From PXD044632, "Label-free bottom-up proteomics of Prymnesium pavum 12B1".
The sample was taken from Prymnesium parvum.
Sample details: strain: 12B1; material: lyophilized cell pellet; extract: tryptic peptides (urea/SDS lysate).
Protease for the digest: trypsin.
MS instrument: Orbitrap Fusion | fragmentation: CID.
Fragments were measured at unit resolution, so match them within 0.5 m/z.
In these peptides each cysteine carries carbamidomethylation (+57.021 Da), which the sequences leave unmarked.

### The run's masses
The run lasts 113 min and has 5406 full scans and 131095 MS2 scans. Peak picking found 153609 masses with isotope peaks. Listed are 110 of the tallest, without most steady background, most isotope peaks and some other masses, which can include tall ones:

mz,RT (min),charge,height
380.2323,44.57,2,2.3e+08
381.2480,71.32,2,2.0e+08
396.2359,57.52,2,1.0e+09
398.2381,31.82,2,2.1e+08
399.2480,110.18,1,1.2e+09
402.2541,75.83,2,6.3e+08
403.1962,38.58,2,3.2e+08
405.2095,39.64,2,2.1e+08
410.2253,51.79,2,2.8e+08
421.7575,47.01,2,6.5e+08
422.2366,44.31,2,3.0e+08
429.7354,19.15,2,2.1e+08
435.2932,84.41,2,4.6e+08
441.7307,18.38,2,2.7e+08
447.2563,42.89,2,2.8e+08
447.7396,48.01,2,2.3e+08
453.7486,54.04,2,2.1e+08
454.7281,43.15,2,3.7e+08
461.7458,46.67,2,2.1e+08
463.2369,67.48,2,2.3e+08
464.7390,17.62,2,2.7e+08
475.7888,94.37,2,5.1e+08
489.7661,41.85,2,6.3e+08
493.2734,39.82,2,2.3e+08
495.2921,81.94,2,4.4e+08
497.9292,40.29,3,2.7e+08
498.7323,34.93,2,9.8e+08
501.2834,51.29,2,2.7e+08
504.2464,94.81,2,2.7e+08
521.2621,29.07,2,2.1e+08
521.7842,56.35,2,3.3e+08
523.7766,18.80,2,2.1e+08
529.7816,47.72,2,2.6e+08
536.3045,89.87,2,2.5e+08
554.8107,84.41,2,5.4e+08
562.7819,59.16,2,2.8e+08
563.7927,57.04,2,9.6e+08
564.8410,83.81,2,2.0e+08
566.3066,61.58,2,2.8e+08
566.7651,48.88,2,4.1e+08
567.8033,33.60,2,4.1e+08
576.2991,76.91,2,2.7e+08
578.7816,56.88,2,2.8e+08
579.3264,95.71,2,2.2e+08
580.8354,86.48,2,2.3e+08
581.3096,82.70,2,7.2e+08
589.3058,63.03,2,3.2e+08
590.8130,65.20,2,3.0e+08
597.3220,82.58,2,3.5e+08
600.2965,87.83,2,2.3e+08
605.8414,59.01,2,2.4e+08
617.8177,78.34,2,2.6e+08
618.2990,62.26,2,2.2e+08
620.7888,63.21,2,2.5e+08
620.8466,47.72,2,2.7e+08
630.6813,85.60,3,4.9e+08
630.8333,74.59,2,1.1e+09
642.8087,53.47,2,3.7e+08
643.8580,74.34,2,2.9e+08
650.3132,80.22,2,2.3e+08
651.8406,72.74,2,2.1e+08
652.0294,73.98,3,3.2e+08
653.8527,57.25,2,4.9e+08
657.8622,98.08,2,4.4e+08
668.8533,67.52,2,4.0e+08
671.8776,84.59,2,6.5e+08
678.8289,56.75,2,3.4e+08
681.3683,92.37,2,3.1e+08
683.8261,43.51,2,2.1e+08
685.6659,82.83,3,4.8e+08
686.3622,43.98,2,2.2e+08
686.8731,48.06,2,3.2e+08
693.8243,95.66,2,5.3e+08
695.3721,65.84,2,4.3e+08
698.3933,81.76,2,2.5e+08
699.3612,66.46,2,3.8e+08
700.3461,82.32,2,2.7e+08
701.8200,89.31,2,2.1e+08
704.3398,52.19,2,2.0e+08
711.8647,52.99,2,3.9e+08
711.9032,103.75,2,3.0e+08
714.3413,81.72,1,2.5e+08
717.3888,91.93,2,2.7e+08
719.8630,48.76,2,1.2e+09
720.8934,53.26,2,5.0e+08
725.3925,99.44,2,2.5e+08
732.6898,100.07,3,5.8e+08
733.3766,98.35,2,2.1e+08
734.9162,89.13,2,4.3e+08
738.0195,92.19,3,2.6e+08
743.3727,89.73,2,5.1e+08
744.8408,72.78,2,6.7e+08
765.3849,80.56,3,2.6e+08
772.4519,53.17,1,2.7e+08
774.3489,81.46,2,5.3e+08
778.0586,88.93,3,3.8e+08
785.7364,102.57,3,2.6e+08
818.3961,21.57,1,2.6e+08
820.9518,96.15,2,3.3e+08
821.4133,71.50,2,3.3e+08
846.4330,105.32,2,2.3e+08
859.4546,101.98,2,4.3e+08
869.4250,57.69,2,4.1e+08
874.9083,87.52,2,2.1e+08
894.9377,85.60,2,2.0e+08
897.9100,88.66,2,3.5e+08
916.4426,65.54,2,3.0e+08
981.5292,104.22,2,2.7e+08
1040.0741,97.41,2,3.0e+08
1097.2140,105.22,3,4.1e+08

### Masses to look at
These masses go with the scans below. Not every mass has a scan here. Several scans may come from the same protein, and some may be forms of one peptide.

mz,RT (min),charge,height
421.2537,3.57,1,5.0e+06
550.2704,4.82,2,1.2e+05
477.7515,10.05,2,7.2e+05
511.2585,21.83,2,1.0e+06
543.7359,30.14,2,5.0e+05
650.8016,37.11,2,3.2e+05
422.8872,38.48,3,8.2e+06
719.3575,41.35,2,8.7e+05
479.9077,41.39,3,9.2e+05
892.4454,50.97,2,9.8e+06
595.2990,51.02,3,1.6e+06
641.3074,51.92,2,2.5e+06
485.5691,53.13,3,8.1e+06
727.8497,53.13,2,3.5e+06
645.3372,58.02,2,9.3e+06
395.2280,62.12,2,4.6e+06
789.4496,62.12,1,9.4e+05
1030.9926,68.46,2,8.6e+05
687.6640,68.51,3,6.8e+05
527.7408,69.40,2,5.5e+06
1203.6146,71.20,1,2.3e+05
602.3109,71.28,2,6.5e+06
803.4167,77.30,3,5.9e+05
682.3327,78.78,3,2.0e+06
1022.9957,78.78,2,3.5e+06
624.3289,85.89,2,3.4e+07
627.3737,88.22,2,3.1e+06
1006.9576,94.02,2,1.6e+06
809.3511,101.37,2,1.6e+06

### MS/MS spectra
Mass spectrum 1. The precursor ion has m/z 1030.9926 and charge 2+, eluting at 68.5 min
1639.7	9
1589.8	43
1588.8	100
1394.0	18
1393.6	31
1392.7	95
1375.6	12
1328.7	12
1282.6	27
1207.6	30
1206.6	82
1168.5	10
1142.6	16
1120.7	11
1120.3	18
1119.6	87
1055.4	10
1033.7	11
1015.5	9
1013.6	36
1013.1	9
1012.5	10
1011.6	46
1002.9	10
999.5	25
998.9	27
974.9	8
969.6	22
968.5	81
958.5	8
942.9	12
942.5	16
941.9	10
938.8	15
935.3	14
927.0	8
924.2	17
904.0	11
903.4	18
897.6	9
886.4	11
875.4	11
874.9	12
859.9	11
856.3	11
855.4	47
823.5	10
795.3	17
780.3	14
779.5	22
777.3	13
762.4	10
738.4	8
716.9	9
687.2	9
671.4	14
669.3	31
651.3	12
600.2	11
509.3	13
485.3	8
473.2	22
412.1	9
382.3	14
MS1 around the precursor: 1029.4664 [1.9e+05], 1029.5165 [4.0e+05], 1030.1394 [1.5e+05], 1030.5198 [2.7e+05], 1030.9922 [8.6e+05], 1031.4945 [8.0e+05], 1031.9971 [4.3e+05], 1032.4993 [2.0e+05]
Possible sequences:
1) IAAGCPVWSSPGVQTQM(ox)GAK [firm]
Identified fragments: 473.2 b(5), 651.3 y(6) or b(7)-H2O, 669.3 b(7), 762.4 y(7)-NH3, 779.5 y(7), 780.3 y(7) iso1, 855.4 b(8), 856.3 b(8) iso1, 874.9 y(16)(2+), 903.4 y(17)(2+), 935.3 y(9), 942.5 b(9), 1015.5 y(10)-NH3, 1119.6 y(11), 1206.6 y(12), 1207.6 y(12) iso1, 1282.6 b(13), 1375.6 y(13)-NH3, 1392.7 y(13), 1393.6 y(13) iso1, 1588.8 y(15), 1589.8 y(15) iso1, 1639.7 b(16)

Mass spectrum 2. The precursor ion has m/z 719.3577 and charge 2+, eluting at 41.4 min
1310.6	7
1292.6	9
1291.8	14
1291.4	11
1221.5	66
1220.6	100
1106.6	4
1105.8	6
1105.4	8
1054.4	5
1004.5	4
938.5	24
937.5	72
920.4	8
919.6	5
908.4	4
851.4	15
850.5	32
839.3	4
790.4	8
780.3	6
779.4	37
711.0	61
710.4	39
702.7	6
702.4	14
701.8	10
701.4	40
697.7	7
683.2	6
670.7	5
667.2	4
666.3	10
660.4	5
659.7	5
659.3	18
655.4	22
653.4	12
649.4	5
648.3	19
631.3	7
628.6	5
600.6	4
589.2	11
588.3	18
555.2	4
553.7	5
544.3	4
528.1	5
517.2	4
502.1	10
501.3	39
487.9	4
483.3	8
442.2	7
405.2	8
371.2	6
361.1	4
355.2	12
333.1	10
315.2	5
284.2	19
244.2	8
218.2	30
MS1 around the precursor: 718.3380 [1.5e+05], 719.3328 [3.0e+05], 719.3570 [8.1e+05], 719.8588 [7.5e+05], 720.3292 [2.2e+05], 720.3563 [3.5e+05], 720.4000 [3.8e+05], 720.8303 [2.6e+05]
Possible sequences:
1) RYNTLMASPADAK [firm]
Identified fragments: 218.2 y(2), 315.2 y(3)-H2O, 333.1 y(3), 483.3 y(5)-H2O, 501.3 y(5), 502.1 y(5) iso1, 517.2 b(4)-H2O, 588.3 y(6), 631.3 b(5)-NH3, 648.3 b(5), 649.4 b(5) iso1, 659.3 y(7), 710.4 precursor-H2O(2+), 779.4 b(6), 780.3 b(6) iso1, 790.4 y(8), 850.5 b(7), 851.4 b(7) iso1, 919.6 b(8)-H2O, 920.4 b(8)-NH3, 937.5 b(8), 938.5 b(8) iso1, 1004.5 y(10), 1105.4 b(10), 1220.6 b(11), 1221.5 b(11) iso1

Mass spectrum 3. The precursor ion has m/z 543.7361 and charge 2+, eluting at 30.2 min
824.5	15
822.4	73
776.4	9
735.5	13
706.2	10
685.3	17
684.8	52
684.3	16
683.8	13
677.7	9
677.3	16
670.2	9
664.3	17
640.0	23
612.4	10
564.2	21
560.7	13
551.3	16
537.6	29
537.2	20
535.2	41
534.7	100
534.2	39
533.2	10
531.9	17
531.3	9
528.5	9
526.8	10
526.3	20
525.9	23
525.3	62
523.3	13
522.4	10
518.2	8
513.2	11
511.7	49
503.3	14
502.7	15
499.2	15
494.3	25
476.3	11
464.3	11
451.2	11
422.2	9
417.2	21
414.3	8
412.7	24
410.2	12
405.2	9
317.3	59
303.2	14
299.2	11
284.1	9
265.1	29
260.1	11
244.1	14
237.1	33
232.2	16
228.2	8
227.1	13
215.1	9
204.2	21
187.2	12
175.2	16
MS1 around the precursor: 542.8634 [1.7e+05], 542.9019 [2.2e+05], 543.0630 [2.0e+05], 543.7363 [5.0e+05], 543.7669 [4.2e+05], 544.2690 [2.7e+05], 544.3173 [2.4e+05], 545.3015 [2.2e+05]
Possible sequences:
1) FDM(ox)LM(ox)NQR [firm]
Identified fragments: 175.2 y(1), 303.2 y(2), 410.2 b(3), 417.2 y(3), 523.3 b(4), 534.7 precursor-H2O(2+), 564.2 y(4), 670.2 b(5), 677.3 y(5), 824.5 y(6)

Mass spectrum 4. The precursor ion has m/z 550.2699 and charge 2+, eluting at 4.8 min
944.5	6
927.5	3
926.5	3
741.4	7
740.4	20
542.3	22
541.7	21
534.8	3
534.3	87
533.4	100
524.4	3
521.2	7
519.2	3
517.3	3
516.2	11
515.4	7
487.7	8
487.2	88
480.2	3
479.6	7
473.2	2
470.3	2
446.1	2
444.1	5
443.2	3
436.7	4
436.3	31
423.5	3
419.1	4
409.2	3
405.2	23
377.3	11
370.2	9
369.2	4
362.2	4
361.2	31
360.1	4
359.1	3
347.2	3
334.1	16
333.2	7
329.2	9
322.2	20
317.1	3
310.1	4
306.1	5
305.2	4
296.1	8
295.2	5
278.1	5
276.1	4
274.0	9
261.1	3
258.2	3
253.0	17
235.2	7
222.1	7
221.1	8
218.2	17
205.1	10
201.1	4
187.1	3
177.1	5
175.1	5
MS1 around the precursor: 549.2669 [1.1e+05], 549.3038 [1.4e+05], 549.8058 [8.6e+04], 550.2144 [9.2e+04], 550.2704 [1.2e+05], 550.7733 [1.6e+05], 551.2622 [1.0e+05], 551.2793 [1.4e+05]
Possible sequences: no confident match

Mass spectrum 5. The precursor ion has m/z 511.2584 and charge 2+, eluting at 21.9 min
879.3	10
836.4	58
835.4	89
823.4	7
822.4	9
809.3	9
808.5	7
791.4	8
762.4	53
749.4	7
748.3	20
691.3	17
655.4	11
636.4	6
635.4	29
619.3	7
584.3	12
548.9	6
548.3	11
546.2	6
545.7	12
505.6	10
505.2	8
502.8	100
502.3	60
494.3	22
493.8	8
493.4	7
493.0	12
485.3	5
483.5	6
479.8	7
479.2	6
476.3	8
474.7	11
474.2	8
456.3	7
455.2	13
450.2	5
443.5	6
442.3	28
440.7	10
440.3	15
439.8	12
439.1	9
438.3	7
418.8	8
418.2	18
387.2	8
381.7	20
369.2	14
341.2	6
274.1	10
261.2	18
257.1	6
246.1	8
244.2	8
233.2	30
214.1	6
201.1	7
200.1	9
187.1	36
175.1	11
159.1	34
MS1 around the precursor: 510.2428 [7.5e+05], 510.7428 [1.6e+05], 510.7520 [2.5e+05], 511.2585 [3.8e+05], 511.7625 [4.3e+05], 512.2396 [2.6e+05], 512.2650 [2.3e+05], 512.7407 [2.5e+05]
Possible sequences:
1) SVSISNDATK [good]
Identified fragments: 159.1 a(2), 187.1 b(2), 246.1 a(3), 257.1 b(3)-NH3, 274.1 b(3), 369.2 b(4)-H2O, 387.2 b(4), 418.2 y(8)(2+), 474.2 b(5), 502.3 precursor-H2O(2+), 548.3 y(5), 635.4 y(6), 636.4 y(6) iso1, 748.3 y(7), 749.4 y(7) iso1, 835.4 y(8), 836.4 y(8) iso1

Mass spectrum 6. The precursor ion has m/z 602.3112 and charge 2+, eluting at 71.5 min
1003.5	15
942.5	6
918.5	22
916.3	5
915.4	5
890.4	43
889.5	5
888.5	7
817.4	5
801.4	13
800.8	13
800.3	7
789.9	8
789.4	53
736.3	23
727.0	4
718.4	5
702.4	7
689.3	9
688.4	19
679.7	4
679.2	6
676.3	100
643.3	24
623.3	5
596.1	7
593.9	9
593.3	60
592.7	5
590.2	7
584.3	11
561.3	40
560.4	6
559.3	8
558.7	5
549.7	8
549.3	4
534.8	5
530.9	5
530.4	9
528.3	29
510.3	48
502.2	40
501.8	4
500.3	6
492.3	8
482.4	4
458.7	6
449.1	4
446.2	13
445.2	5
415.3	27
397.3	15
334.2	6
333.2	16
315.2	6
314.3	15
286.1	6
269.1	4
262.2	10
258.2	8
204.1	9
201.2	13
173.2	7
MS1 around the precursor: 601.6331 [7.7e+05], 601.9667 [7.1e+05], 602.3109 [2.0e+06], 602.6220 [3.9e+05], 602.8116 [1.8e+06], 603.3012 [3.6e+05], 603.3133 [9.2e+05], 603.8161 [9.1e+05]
Possible sequences:
1) SLLTIDPSDSR [firm]
Identified fragments: 173.2 a(2), 201.2 b(2), 262.2 y(2), 314.3 b(3), 397.3 b(4)-H2O, 415.3 b(4), 502.2 y(9)(2+), 510.3 b(5)-H2O, 528.3 b(5), 561.3 y(5), 593.3 precursor-H2O(2+), 643.3 b(6), 676.3 y(6), 789.4 y(7), 890.4 y(8), 942.5 b(9), 1003.5 y(9)

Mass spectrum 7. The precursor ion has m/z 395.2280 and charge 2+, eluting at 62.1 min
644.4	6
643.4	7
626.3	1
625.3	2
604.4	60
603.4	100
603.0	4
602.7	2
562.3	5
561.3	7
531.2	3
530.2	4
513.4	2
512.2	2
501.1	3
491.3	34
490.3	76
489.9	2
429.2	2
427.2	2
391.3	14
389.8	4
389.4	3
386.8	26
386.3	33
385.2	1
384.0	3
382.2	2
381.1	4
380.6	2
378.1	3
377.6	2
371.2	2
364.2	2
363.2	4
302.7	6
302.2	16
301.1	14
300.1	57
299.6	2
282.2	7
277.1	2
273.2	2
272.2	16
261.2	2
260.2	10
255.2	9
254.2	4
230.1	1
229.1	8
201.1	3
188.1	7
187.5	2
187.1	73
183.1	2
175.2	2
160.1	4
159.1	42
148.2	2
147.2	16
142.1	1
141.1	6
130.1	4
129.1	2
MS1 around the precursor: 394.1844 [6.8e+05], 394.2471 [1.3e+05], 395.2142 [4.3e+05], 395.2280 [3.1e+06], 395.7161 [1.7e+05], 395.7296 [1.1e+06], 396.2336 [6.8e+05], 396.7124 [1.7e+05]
Possible sequences:
1) DALVMIK [firm]
Identified fragments: 129.1 y(1)-H2O, 130.1 y(1)-NH3, 147.2 y(1), 159.1 a(2), 187.1 b(2), 260.2 y(2), 272.2 a(3), 282.2 b(3)-H2O, 300.1 b(3), 302.2 y(5)(2+), 371.2 a(4), 381.1 b(4)-H2O, 386.3 precursor-H2O(2+), 391.3 y(3), 490.3 y(4), 491.3 y(4) iso1, 530.2 b(5), 603.4 y(5), 625.3 b(6)-H2O, 643.4 b(6)

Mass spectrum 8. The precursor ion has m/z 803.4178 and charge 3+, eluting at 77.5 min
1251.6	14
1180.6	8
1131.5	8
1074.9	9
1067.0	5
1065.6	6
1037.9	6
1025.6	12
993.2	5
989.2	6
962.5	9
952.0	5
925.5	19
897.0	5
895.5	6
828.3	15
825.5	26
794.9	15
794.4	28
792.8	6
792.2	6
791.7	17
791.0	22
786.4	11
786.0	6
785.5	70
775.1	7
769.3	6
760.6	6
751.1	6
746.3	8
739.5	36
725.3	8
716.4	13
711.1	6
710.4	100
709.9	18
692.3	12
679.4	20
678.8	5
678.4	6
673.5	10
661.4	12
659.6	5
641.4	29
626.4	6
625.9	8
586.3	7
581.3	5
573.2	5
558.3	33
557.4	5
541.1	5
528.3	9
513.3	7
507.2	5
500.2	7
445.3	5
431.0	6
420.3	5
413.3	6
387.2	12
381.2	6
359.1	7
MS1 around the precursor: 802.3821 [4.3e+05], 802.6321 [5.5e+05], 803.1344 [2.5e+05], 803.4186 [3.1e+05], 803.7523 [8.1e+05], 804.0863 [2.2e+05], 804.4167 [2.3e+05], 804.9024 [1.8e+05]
Possible sequences:
1) NGGSDKGPDGNRIDSIPIANGIIK [good]
Identified fragments: 431.0 b(5), 500.2 b(11)(2+), 513.3 y(10)(2+), 541.1 b(6)-H2O, 625.9 b(13)-H2O(2+), 679.4 b(21)(3+), 692.3 b(14)(2+), 710.4 y(7)-H2O, 791.0 y(15)(2+), 825.5 y(8), 828.3 b(9), 897.0 y(17)(2+), 925.5 y(18)(2+), 1025.6 y(10), 1074.9 b(22)(2+), 1131.5 b(23)(2+)

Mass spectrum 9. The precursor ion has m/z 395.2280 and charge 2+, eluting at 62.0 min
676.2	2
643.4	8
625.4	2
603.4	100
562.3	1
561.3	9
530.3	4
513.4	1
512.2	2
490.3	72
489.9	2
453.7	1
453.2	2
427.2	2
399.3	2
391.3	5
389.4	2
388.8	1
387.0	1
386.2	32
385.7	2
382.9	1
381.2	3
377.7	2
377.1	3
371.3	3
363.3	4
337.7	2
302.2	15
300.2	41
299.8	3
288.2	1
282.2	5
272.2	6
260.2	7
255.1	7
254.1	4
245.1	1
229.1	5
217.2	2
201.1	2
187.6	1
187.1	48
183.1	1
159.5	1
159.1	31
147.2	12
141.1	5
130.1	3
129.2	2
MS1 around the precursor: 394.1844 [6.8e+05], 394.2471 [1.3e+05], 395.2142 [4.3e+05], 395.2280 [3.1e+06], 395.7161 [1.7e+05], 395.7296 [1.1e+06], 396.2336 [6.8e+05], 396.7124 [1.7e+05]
The same precursor as scan 7 and at about the same time. Recurring here: that scan's b(5), b(6), y(1), y(2), y(3), y(4), y(5) and y(5)(2+).
Possible sequences:
1) DALVMIK [firm]
Identified fragments: 130.1 y(1)-NH3, 147.2 y(1), 159.1 a(2), 187.1 b(2), 260.2 y(2), 272.2 a(3), 282.2 b(3)-H2O, 300.2 b(3), 302.2 y(5)(2+), 371.3 a(4), 381.2 b(4)-H2O, 386.2 precursor-H2O(2+), 391.3 y(3), 490.3 y(4), 530.3 b(5), 603.4 y(5), 643.4 b(6)

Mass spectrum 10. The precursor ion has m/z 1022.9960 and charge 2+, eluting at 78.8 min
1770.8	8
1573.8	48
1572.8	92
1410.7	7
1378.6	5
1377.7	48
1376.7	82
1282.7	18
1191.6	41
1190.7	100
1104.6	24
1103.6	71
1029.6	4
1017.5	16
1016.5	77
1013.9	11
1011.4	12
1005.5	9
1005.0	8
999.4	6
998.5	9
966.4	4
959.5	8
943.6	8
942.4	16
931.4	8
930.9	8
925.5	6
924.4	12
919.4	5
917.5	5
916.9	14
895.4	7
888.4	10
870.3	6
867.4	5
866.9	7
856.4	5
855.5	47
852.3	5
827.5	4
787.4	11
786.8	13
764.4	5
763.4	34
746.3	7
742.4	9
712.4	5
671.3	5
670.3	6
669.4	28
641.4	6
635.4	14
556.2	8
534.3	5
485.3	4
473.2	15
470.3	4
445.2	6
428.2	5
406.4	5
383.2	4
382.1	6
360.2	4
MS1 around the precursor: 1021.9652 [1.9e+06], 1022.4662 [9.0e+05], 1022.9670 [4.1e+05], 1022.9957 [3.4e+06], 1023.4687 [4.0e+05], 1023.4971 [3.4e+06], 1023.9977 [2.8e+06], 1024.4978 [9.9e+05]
Against scan 1, this peptide measures about 15.99 Da lighter. The peaks in common include that scan's b(5), b(7), b(8), b(9) and b(13). Moved by the same mass: scan 1's y(7) to 763.4, y(9) to 919.4, y(11) to 1103.6, y(12) to 1190.7, y(13) to 1376.7.
Possible sequences:
1) IAAGCPVWSSPGVQTQMGAK [firm]
Identified fragments: 406.4 y(4), 445.2 a(5), 473.2 b(5), 534.3 y(5), 635.4 y(6), 641.4 a(7), 669.4 b(7), 670.3 b(7) iso1, 746.3 y(7)-NH3, 763.4 y(7), 764.4 y(7) iso1, 786.8 y(15)(2+), 827.5 a(8), 855.5 b(8), 856.4 b(8) iso1, 866.9 y(16)(2+), 895.4 y(17)(2+), 919.4 y(9), 924.4 b(9)-H2O, 930.9 y(18)(2+), 942.4 b(9), 943.6 b(9) iso1, 998.5 y(10)-H2O, 999.4 y(10)-H2O iso1, 1011.4 b(10)-H2O, 1013.9 precursor-H2O(2+), 1016.5 y(10), 1017.5 y(10) iso1, 1029.6 b(10), 1103.6 y(11), 1104.6 y(11) iso1, 1190.7 y(12), 1191.6 y(12) iso1, 1282.7 b(13), 1376.7 y(13), 1377.7 y(13) iso1, 1410.7 b(14), 1572.8 y(15), 1573.8 y(15) iso1, 1770.8 b(17)

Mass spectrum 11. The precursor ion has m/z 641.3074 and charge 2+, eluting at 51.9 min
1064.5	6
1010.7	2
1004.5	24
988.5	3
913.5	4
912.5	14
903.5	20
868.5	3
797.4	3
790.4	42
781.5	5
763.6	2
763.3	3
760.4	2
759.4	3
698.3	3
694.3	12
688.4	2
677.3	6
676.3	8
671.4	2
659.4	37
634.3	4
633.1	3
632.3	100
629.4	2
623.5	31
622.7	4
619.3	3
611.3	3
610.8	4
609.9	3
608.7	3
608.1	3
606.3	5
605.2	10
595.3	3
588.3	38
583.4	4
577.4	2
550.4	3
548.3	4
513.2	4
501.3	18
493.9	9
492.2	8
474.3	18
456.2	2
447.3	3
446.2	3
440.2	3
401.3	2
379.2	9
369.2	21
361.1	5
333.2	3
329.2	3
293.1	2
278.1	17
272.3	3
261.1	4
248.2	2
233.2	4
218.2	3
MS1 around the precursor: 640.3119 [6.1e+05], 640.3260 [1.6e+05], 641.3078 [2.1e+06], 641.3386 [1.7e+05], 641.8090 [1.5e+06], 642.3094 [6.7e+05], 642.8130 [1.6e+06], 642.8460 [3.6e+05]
Against scan 2, the neutral mass is about 156.10 Da lighter. The peaks in common include scan 2's y(2), y(3), y(5), y(6), y(7), y(8) and y(10). Moved by the same mass: that scan's b(5) to 492.2 (b(4) here), b(6) to 623.5 (b(5) here), b(7) to 694.3 (b(6) here), b(8) to 781.5 (b(7) here), b(11) to 1064.5 (b(10) here).
Possible sequences:
1) YNTLMASPADAK [firm]
Identified fragments: 218.2 y(2), 261.1 b(2)-NH3, 278.1 b(2), 333.2 y(3), 361.1 b(3)-H2O, 379.2 b(3), 474.3 b(4)-H2O, 492.2 b(4), 493.9 y(10)-H2O(2+), 501.3 y(5), 588.3 y(6), 595.3 a(5), 605.2 b(5)-H2O, 623.5 b(5), 632.3 precursor-H2O(2+), 659.4 y(7), 676.3 b(6)-H2O, 694.3 b(6), 781.5 b(7), 790.4 y(8), 903.5 y(9), 1004.5 y(10), 1064.5 b(10)

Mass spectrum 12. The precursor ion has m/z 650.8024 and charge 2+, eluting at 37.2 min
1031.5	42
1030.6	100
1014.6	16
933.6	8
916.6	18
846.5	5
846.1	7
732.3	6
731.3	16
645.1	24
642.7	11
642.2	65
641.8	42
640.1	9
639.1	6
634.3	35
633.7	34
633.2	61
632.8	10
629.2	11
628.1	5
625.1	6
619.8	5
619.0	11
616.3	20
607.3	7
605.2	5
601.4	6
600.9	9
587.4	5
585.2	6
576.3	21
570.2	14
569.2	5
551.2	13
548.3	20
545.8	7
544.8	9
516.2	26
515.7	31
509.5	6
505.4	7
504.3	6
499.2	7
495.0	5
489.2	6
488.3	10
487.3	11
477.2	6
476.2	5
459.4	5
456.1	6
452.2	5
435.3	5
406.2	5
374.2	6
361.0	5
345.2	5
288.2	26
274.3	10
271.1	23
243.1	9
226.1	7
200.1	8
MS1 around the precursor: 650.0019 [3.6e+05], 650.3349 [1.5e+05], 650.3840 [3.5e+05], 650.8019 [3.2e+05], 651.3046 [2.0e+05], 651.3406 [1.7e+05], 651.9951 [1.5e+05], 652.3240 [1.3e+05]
Possible sequences:
1) GAAAPSDGWQQGR [firm]
Identified fragments: 200.1 b(3), 243.1 a(4), 271.1 b(4), 515.7 y(9)(2+), 551.2 y(10)(2+), 570.2 b(7), 642.2 precursor-H2O(2+), 731.3 y(6), 732.3 y(6) iso1, 1030.6 y(9), 1031.5 y(9) iso1

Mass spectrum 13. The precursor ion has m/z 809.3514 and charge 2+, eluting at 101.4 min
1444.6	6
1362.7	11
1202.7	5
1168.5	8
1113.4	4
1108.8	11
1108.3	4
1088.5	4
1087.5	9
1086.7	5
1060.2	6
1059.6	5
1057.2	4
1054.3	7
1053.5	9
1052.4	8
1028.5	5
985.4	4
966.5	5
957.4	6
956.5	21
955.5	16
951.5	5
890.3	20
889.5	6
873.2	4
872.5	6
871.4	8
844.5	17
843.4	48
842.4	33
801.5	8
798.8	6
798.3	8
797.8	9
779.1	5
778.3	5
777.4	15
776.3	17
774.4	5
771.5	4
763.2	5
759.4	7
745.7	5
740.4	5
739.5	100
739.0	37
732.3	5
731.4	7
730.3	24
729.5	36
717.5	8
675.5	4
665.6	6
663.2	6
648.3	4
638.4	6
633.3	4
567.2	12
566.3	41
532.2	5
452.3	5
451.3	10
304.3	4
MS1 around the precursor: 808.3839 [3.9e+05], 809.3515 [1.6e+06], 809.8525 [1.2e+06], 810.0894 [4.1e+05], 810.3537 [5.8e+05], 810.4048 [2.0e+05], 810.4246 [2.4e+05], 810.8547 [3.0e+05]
Possible sequences:
1) AGGACDMILYDFER [firm]
Identified fragments: 304.3 y(2), 451.3 y(3), 532.2 b(6), 566.3 y(4), 567.2 y(4) iso1, 663.2 b(7), 729.5 y(5), 776.3 b(8), 842.4 y(6), 871.4 b(9)-H2O, 872.5 b(9)-H2O iso1, 889.5 b(9), 955.5 y(7), 1052.4 b(10)

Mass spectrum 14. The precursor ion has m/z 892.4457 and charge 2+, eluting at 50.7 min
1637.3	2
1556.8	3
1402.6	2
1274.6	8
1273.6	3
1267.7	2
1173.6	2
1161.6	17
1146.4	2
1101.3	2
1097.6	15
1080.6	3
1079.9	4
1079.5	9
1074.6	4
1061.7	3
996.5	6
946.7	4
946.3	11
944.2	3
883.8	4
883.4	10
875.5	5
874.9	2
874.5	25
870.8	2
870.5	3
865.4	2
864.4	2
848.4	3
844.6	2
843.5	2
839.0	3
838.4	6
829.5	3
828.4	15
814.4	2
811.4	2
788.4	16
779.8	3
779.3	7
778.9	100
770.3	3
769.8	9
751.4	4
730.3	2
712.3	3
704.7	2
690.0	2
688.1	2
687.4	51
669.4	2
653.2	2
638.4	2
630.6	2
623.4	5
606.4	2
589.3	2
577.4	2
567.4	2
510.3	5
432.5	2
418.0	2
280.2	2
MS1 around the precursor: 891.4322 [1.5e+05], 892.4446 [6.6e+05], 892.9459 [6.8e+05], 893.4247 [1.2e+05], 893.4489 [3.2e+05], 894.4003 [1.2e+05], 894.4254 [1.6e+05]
Possible sequences:
1) INPGQLSQGTTPGTQER [firm]
Identified fragments: 510.3 b(5), 606.4 b(6)-NH3, 623.4 b(6), 669.4 y(6)-H2O, 687.4 y(6), 769.8 y(15)-H2O(2+), 778.9 y(15)(2+), 788.4 y(7), 838.4 b(8), 883.4 precursor-H2O(2+), 946.3 y(9), 996.5 b(10), 1074.6 y(10), 1079.5 b(11)-H2O, 1097.6 b(11), 1161.6 y(11), 1274.6 y(12), 1556.8 y(15)

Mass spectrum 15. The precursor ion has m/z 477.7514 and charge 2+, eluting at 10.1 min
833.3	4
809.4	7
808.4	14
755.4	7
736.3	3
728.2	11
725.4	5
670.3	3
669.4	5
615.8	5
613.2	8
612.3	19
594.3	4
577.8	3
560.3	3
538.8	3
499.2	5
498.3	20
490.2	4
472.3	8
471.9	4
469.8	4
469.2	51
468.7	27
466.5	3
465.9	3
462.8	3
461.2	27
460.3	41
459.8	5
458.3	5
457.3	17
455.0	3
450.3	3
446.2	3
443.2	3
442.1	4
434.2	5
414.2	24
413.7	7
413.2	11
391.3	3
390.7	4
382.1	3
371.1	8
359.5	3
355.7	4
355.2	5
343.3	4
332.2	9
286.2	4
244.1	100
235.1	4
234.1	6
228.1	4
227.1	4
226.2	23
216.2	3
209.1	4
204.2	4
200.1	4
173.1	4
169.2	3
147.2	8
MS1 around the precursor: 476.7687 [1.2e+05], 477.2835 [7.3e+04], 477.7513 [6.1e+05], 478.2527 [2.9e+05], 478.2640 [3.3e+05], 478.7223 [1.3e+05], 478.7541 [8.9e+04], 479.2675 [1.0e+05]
Possible sequences:
1) ERPDNPVK [firm]
Identified fragments: 147.2 y(1), 286.2 b(2), 343.3 y(3), 355.2 a(3), 413.2 y(7)(2+), 457.3 y(4), 458.3 y(4) iso1, 469.2 precursor-H2O(2+), 498.3 b(4), 499.2 b(4) iso1, 594.3 b(5)-H2O, 612.3 b(5), 613.2 b(5) iso1, 669.4 y(6), 670.3 y(6) iso1, 808.4 b(7), 809.4 b(7) iso1

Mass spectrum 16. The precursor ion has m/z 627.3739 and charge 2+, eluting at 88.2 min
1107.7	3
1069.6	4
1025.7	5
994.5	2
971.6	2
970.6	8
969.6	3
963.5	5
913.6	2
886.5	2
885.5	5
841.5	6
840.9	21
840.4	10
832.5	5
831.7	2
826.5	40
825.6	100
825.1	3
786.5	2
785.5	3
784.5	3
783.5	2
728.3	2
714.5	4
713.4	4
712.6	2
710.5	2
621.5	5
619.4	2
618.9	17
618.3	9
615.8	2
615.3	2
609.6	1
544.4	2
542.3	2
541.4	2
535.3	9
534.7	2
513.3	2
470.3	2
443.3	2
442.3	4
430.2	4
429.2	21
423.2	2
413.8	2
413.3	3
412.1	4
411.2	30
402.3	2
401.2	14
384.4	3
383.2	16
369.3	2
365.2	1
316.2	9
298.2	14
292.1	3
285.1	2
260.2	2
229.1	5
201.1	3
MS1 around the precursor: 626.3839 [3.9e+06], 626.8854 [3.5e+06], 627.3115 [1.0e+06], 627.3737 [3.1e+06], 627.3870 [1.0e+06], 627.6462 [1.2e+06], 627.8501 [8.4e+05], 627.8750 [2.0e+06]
Possible sequences:
1) IDSIPIANGIIK [firm]
Identified fragments: 201.1 a(2), 229.1 b(2), 260.2 y(2), 298.2 b(3)-H2O, 316.2 b(3), 401.2 a(4), 411.2 b(4)-H2O, 412.1 b(4)-H2O iso1, 429.2 b(4), 544.4 y(5), 615.3 y(6), 618.3 precursor-H2O(2+), 621.5 b(6)-H2O, 825.6 y(8), 826.5 y(8) iso1, 1025.7 y(10), 1107.7 b(11)

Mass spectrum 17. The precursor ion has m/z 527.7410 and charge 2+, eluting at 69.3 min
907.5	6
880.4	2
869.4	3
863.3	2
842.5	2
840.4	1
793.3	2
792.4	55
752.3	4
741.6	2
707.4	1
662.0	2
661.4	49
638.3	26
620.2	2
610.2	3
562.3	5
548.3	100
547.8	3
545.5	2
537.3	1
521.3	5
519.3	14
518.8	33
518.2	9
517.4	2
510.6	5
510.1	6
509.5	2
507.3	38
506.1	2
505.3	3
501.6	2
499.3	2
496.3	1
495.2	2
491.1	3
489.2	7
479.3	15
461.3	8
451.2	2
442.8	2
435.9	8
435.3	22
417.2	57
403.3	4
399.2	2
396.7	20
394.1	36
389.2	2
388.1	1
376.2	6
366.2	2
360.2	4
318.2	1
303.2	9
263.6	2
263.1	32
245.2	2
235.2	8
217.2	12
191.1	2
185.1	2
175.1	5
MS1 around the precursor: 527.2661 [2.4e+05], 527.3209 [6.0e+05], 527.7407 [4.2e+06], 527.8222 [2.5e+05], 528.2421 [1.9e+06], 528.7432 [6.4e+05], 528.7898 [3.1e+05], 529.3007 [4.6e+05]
Compared with scan 3, the neutral mass is about 31.99 Da lighter. Shared peaks include scan 3's y(1), y(2) and y(3). Shifted by that mass: that scan's b(5) to 638.3, y(6) to 792.4.
Possible sequences:
1) FDMLMNQR [firm]
Identified fragments: 175.1 y(1), 235.2 a(2), 245.2 b(2)-H2O, 263.1 b(2), 303.2 y(2), 376.2 b(3)-H2O, 394.1 b(3), 396.7 y(6)(2+), 399.2 y(3)-H2O, 417.2 y(3), 479.3 a(4), 489.2 b(4)-H2O, 507.3 b(4), 518.8 precursor-H2O(2+), 548.3 y(4), 638.3 b(5), 661.4 y(5), 752.3 b(6), 792.4 y(6), 793.3 y(6) iso1, 880.4 b(7), 907.5 y(7)

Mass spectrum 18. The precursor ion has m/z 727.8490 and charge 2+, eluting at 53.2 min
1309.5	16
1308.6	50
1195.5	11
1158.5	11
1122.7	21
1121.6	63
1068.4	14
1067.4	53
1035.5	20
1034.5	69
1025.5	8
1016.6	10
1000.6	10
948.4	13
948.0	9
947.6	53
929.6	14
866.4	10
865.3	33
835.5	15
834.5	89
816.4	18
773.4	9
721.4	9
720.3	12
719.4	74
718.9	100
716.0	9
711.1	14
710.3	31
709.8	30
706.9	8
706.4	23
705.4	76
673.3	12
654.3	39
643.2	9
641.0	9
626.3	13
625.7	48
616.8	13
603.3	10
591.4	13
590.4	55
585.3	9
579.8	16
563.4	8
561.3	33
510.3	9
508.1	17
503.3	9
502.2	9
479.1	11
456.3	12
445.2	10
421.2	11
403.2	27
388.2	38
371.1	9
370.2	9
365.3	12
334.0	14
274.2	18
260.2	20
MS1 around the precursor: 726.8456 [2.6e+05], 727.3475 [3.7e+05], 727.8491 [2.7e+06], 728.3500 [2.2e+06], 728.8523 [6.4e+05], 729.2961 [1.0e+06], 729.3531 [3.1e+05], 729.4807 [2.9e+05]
Possible sequences:
1) FGESSLEDSDKLK [firm]
Identified fragments: 260.2 y(2), 334.0 b(3), 370.2 y(3)-H2O, 388.2 y(3), 403.2 b(4)-H2O, 421.2 b(4), 503.3 y(4), 508.1 b(5), 561.3 y(10)(2+), 590.4 y(5), 591.4 y(5) iso1, 603.3 b(6)-H2O, 625.7 y(11)(2+), 654.3 y(12)(2+), 705.4 y(6), 706.4 y(6) iso1, 718.9 precursor-H2O(2+), 816.4 y(7)-H2O, 834.5 y(7), 835.5 y(7) iso1, 865.3 b(8), 866.4 b(8) iso1, 947.6 y(8), 1034.5 y(9), 1035.5 y(9) iso1, 1067.4 b(10), 1068.4 b(10) iso1, 1121.6 y(10), 1122.7 y(10) iso1, 1195.5 b(11), 1308.6 b(12), 1309.5 b(12) iso1

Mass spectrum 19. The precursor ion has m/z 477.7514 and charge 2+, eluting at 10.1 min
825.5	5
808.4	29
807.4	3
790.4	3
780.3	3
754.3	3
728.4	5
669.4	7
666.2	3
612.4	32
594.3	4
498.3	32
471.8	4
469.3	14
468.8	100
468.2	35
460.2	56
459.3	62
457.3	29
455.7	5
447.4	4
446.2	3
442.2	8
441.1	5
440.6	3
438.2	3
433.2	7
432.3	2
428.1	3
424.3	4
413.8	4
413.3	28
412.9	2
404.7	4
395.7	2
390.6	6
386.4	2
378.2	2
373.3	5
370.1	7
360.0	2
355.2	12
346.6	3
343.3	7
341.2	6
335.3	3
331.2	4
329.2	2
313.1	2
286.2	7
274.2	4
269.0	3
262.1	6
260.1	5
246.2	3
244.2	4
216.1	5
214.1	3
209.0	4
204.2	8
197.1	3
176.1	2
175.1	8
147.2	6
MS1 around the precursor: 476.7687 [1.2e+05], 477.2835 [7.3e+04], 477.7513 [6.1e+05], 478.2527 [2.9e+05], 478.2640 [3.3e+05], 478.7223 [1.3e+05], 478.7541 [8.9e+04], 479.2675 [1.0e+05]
Same precursor as scan 15 and at about the same time. The peaks in common include scan 15's b(4), b(5), b(7), y(1), y(3), y(4), y(6) and y(7)(2+).
Possible sequences:
1) ERPDNPVK [firm]
Identified fragments: 147.2 y(1), 246.2 y(2), 286.2 b(2), 343.3 y(3), 355.2 a(3) or b(6)(2+), 413.3 y(7)(2+), 457.3 y(4), 468.8 precursor-H2O(2+), 498.3 b(4), 594.3 b(5)-H2O, 612.4 b(5), 669.4 y(6), 790.4 b(7)-H2O, 808.4 b(7), 825.5 y(7)

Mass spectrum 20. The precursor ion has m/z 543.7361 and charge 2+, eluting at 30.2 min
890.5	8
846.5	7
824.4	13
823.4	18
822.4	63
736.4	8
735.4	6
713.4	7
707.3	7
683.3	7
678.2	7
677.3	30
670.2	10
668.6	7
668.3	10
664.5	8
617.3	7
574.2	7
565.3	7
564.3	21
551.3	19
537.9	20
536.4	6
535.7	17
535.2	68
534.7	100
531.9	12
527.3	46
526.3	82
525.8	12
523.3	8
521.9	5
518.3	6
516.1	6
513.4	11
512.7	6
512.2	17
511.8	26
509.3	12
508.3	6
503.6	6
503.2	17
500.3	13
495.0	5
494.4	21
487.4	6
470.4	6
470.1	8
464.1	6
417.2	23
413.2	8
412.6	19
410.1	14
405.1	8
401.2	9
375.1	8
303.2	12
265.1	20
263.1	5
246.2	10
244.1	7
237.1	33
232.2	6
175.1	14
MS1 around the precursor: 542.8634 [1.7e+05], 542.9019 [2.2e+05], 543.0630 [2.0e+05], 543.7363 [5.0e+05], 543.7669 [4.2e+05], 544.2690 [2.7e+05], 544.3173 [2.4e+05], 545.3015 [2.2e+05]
The same precursor as scan 3 and at about the same time. Shared peaks include that scan's b(4), b(5), y(1), y(2), y(3), y(4), y(5) and y(6).
Possible sequences:
1) FDM(ox)LM(ox)NQR [firm]
Identified fragments: 175.1 y(1), 263.1 b(2), 303.2 y(2), 410.1 b(3), 412.6 y(6)(2+), 417.2 y(3), 523.3 b(4), 534.7 precursor-H2O(2+), 564.3 y(4), 565.3 y(4) iso1, 670.2 b(5), 677.3 y(5), 678.2 y(5) iso1, 824.4 y(6)

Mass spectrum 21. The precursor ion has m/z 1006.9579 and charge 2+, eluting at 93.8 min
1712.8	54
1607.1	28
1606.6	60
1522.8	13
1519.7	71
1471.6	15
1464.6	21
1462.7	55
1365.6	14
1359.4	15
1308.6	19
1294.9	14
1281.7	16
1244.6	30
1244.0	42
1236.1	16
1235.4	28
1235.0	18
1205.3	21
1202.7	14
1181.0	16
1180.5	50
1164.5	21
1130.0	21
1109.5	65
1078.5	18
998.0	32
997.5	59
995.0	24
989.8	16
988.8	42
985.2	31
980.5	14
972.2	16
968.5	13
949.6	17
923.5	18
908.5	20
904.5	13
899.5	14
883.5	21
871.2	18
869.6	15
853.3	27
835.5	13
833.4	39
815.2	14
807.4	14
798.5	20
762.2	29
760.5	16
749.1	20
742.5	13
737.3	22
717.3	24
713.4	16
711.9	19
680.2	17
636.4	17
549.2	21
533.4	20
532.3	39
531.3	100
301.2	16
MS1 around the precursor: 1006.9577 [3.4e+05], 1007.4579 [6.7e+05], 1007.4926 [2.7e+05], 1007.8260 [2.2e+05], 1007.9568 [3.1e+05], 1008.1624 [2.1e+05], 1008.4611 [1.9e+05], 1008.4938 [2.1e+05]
Possible sequences:
1) FCVSGPGGAAGEWTSTFPGK [firm]
Identified fragments: 301.2 y(3), 531.3 y(5)-H2O, 532.3 y(5)-H2O iso1, 549.2 y(5), 636.4 y(6), 737.3 y(7), 760.5 y(16)(2+), 762.2 b(8), 815.2 b(9)-H2O, 833.4 b(9), 853.3 y(18)(2+), 904.5 b(10), 923.5 y(8), 998.0 precursor-H2O(2+), 1109.5 y(10), 1180.5 y(11), 1308.6 y(13), 1365.6 y(14), 1462.7 y(15), 1464.6 b(15), 1519.7 y(16), 1606.6 y(17), 1712.8 b(17)

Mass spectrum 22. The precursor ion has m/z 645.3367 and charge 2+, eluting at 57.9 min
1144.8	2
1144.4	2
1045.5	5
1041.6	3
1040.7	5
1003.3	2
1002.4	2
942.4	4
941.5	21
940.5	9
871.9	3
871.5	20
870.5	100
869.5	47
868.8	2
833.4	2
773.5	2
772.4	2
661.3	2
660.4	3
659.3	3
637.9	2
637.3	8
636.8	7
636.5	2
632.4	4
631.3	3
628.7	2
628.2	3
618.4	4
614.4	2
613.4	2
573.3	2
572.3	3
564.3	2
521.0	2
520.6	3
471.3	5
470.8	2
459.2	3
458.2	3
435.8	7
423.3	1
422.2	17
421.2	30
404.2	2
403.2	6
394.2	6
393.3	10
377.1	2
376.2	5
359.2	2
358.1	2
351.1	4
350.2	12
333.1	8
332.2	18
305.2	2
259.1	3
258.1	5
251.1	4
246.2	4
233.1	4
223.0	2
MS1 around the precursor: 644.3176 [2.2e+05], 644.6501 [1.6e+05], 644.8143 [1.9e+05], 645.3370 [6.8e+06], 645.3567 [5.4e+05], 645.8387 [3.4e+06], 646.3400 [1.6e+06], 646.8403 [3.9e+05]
Possible sequences:
1) YSVAPISNPDVK [firm]
Identified fragments: 233.1 b(2)-H2O, 246.2 y(2), 251.1 b(2), 332.2 b(3)-H2O, 350.2 b(3), 393.3 a(4), 403.2 b(4)-H2O, 421.2 b(4), 458.2 y(4), 572.3 y(5), 631.3 b(6), 636.5 precursor-H2O(2+), 659.3 y(6), 772.4 y(7), 869.5 y(8), 940.5 y(9)

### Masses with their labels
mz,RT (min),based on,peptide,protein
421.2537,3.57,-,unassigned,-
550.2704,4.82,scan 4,unassigned,-
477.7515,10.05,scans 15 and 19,ERPDNPVK,DUF6815 domain-containing protein (A0AB34IVD7)
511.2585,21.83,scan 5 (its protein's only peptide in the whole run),SVSISNDATK,Protein LST8 homolog (A0AB34JSX3) (rests on one peptide)
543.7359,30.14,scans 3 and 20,FDM(ox)LM(ox)NQR,DUF6815 domain-containing protein (A0AB34IVD7)
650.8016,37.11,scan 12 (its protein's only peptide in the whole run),GAAAPSDGWQQGR,AAA+ ATPase domain-containing protein (A0AB34JQG8) (rests on one peptide)
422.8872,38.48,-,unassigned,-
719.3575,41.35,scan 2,RYNTLMASPADAK,DUF6815 domain-containing protein (A0AB34IVD7)
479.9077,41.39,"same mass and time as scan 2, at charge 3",RYNTLMASPADAK,DUF6815 domain-containing protein (A0AB34IVD7)
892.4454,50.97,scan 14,INPGQLSQGTTPGTQER,DUF6815 domain-containing protein (A0AB34IVD7)
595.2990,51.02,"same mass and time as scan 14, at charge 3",INPGQLSQGTTPGTQER,DUF6815 domain-containing protein (A0AB34IVD7)
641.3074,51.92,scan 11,YNTLMASPADAK,DUF6815 domain-containing protein (A0AB34IVD7)
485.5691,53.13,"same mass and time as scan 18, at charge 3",FGESSLEDSDKLK,DUF6815 domain-containing protein (A0AB34IVD7)
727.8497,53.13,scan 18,FGESSLEDSDKLK,DUF6815 domain-containing protein (A0AB34IVD7)
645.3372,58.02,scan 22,YSVAPISNPDVK,DnaJ homologue subfamily C GRV2/DNAJC13 N-terminal domain-containing protein (A0AB34J864)
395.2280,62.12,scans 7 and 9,DALVMIK,DUF6815 domain-containing protein (A0AB34IVD7)
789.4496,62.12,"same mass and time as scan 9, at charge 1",DALVMIK,DUF6815 domain-containing protein (A0AB34IVD7)
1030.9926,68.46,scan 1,IAAGCPVWSSPGVQTQM(ox)GAK,DUF6815 domain-containing protein (A0AB34IVD7)
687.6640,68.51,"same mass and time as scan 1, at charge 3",IAAGCPVWSSPGVQTQM(ox)GAK,DUF6815 domain-containing protein (A0AB34IVD7)
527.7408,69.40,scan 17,FDMLMNQR,DUF6815 domain-containing protein (A0AB34IVD7)
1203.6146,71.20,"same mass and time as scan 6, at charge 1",SLLTIDPSDSR,DnaJ homologue subfamily C GRV2/DNAJC13 N-terminal domain-containing protein (A0AB34J864)
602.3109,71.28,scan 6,SLLTIDPSDSR,DnaJ homologue subfamily C GRV2/DNAJC13 N-terminal domain-containing protein (A0AB34J864)
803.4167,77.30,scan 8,NGGSDKGPDGNRIDSIPIANGIIK,DUF6815 domain-containing protein (A0AB34IVD7)
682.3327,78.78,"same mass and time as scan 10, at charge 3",IAAGCPVWSSPGVQTQMGAK,DUF6815 domain-containing protein (A0AB34IVD7)
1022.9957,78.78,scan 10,IAAGCPVWSSPGVQTQMGAK,DUF6815 domain-containing protein (A0AB34IVD7)
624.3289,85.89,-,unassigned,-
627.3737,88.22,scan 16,IDSIPIANGIIK,DUF6815 domain-containing protein (A0AB34IVD7)
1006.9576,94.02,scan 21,FCVSGPGGAAGEWTSTFPGK,DUF6815 domain-containing protein (A0AB34IVD7)
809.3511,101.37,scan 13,AGGACDMILYDFER,DUF6815 domain-containing protein (A0AB34IVD7)

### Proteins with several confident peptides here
- Scans 1, 2, 3, 7, 8, 9, 10, 11, 13, 14, 15, 16, 17, 18, 19, 20 and 21: 12 peptides of DUF6815 domain-containing protein (AB1Y20_007613, A0AB34IVD7). These scans cover residues 27-34, 47-59, 74-111, 129-180, 238-250 and 270-289 of its 461 residues.
- Scans 6 and 22: 2 peptides of DnaJ homologue subfamily C GRV2/DNAJC13 N-terminal domain-containing protein (AB1Y20_002168, A0AB34J864). These scans cover residues 54-65 and 98-108 of its 176 residues.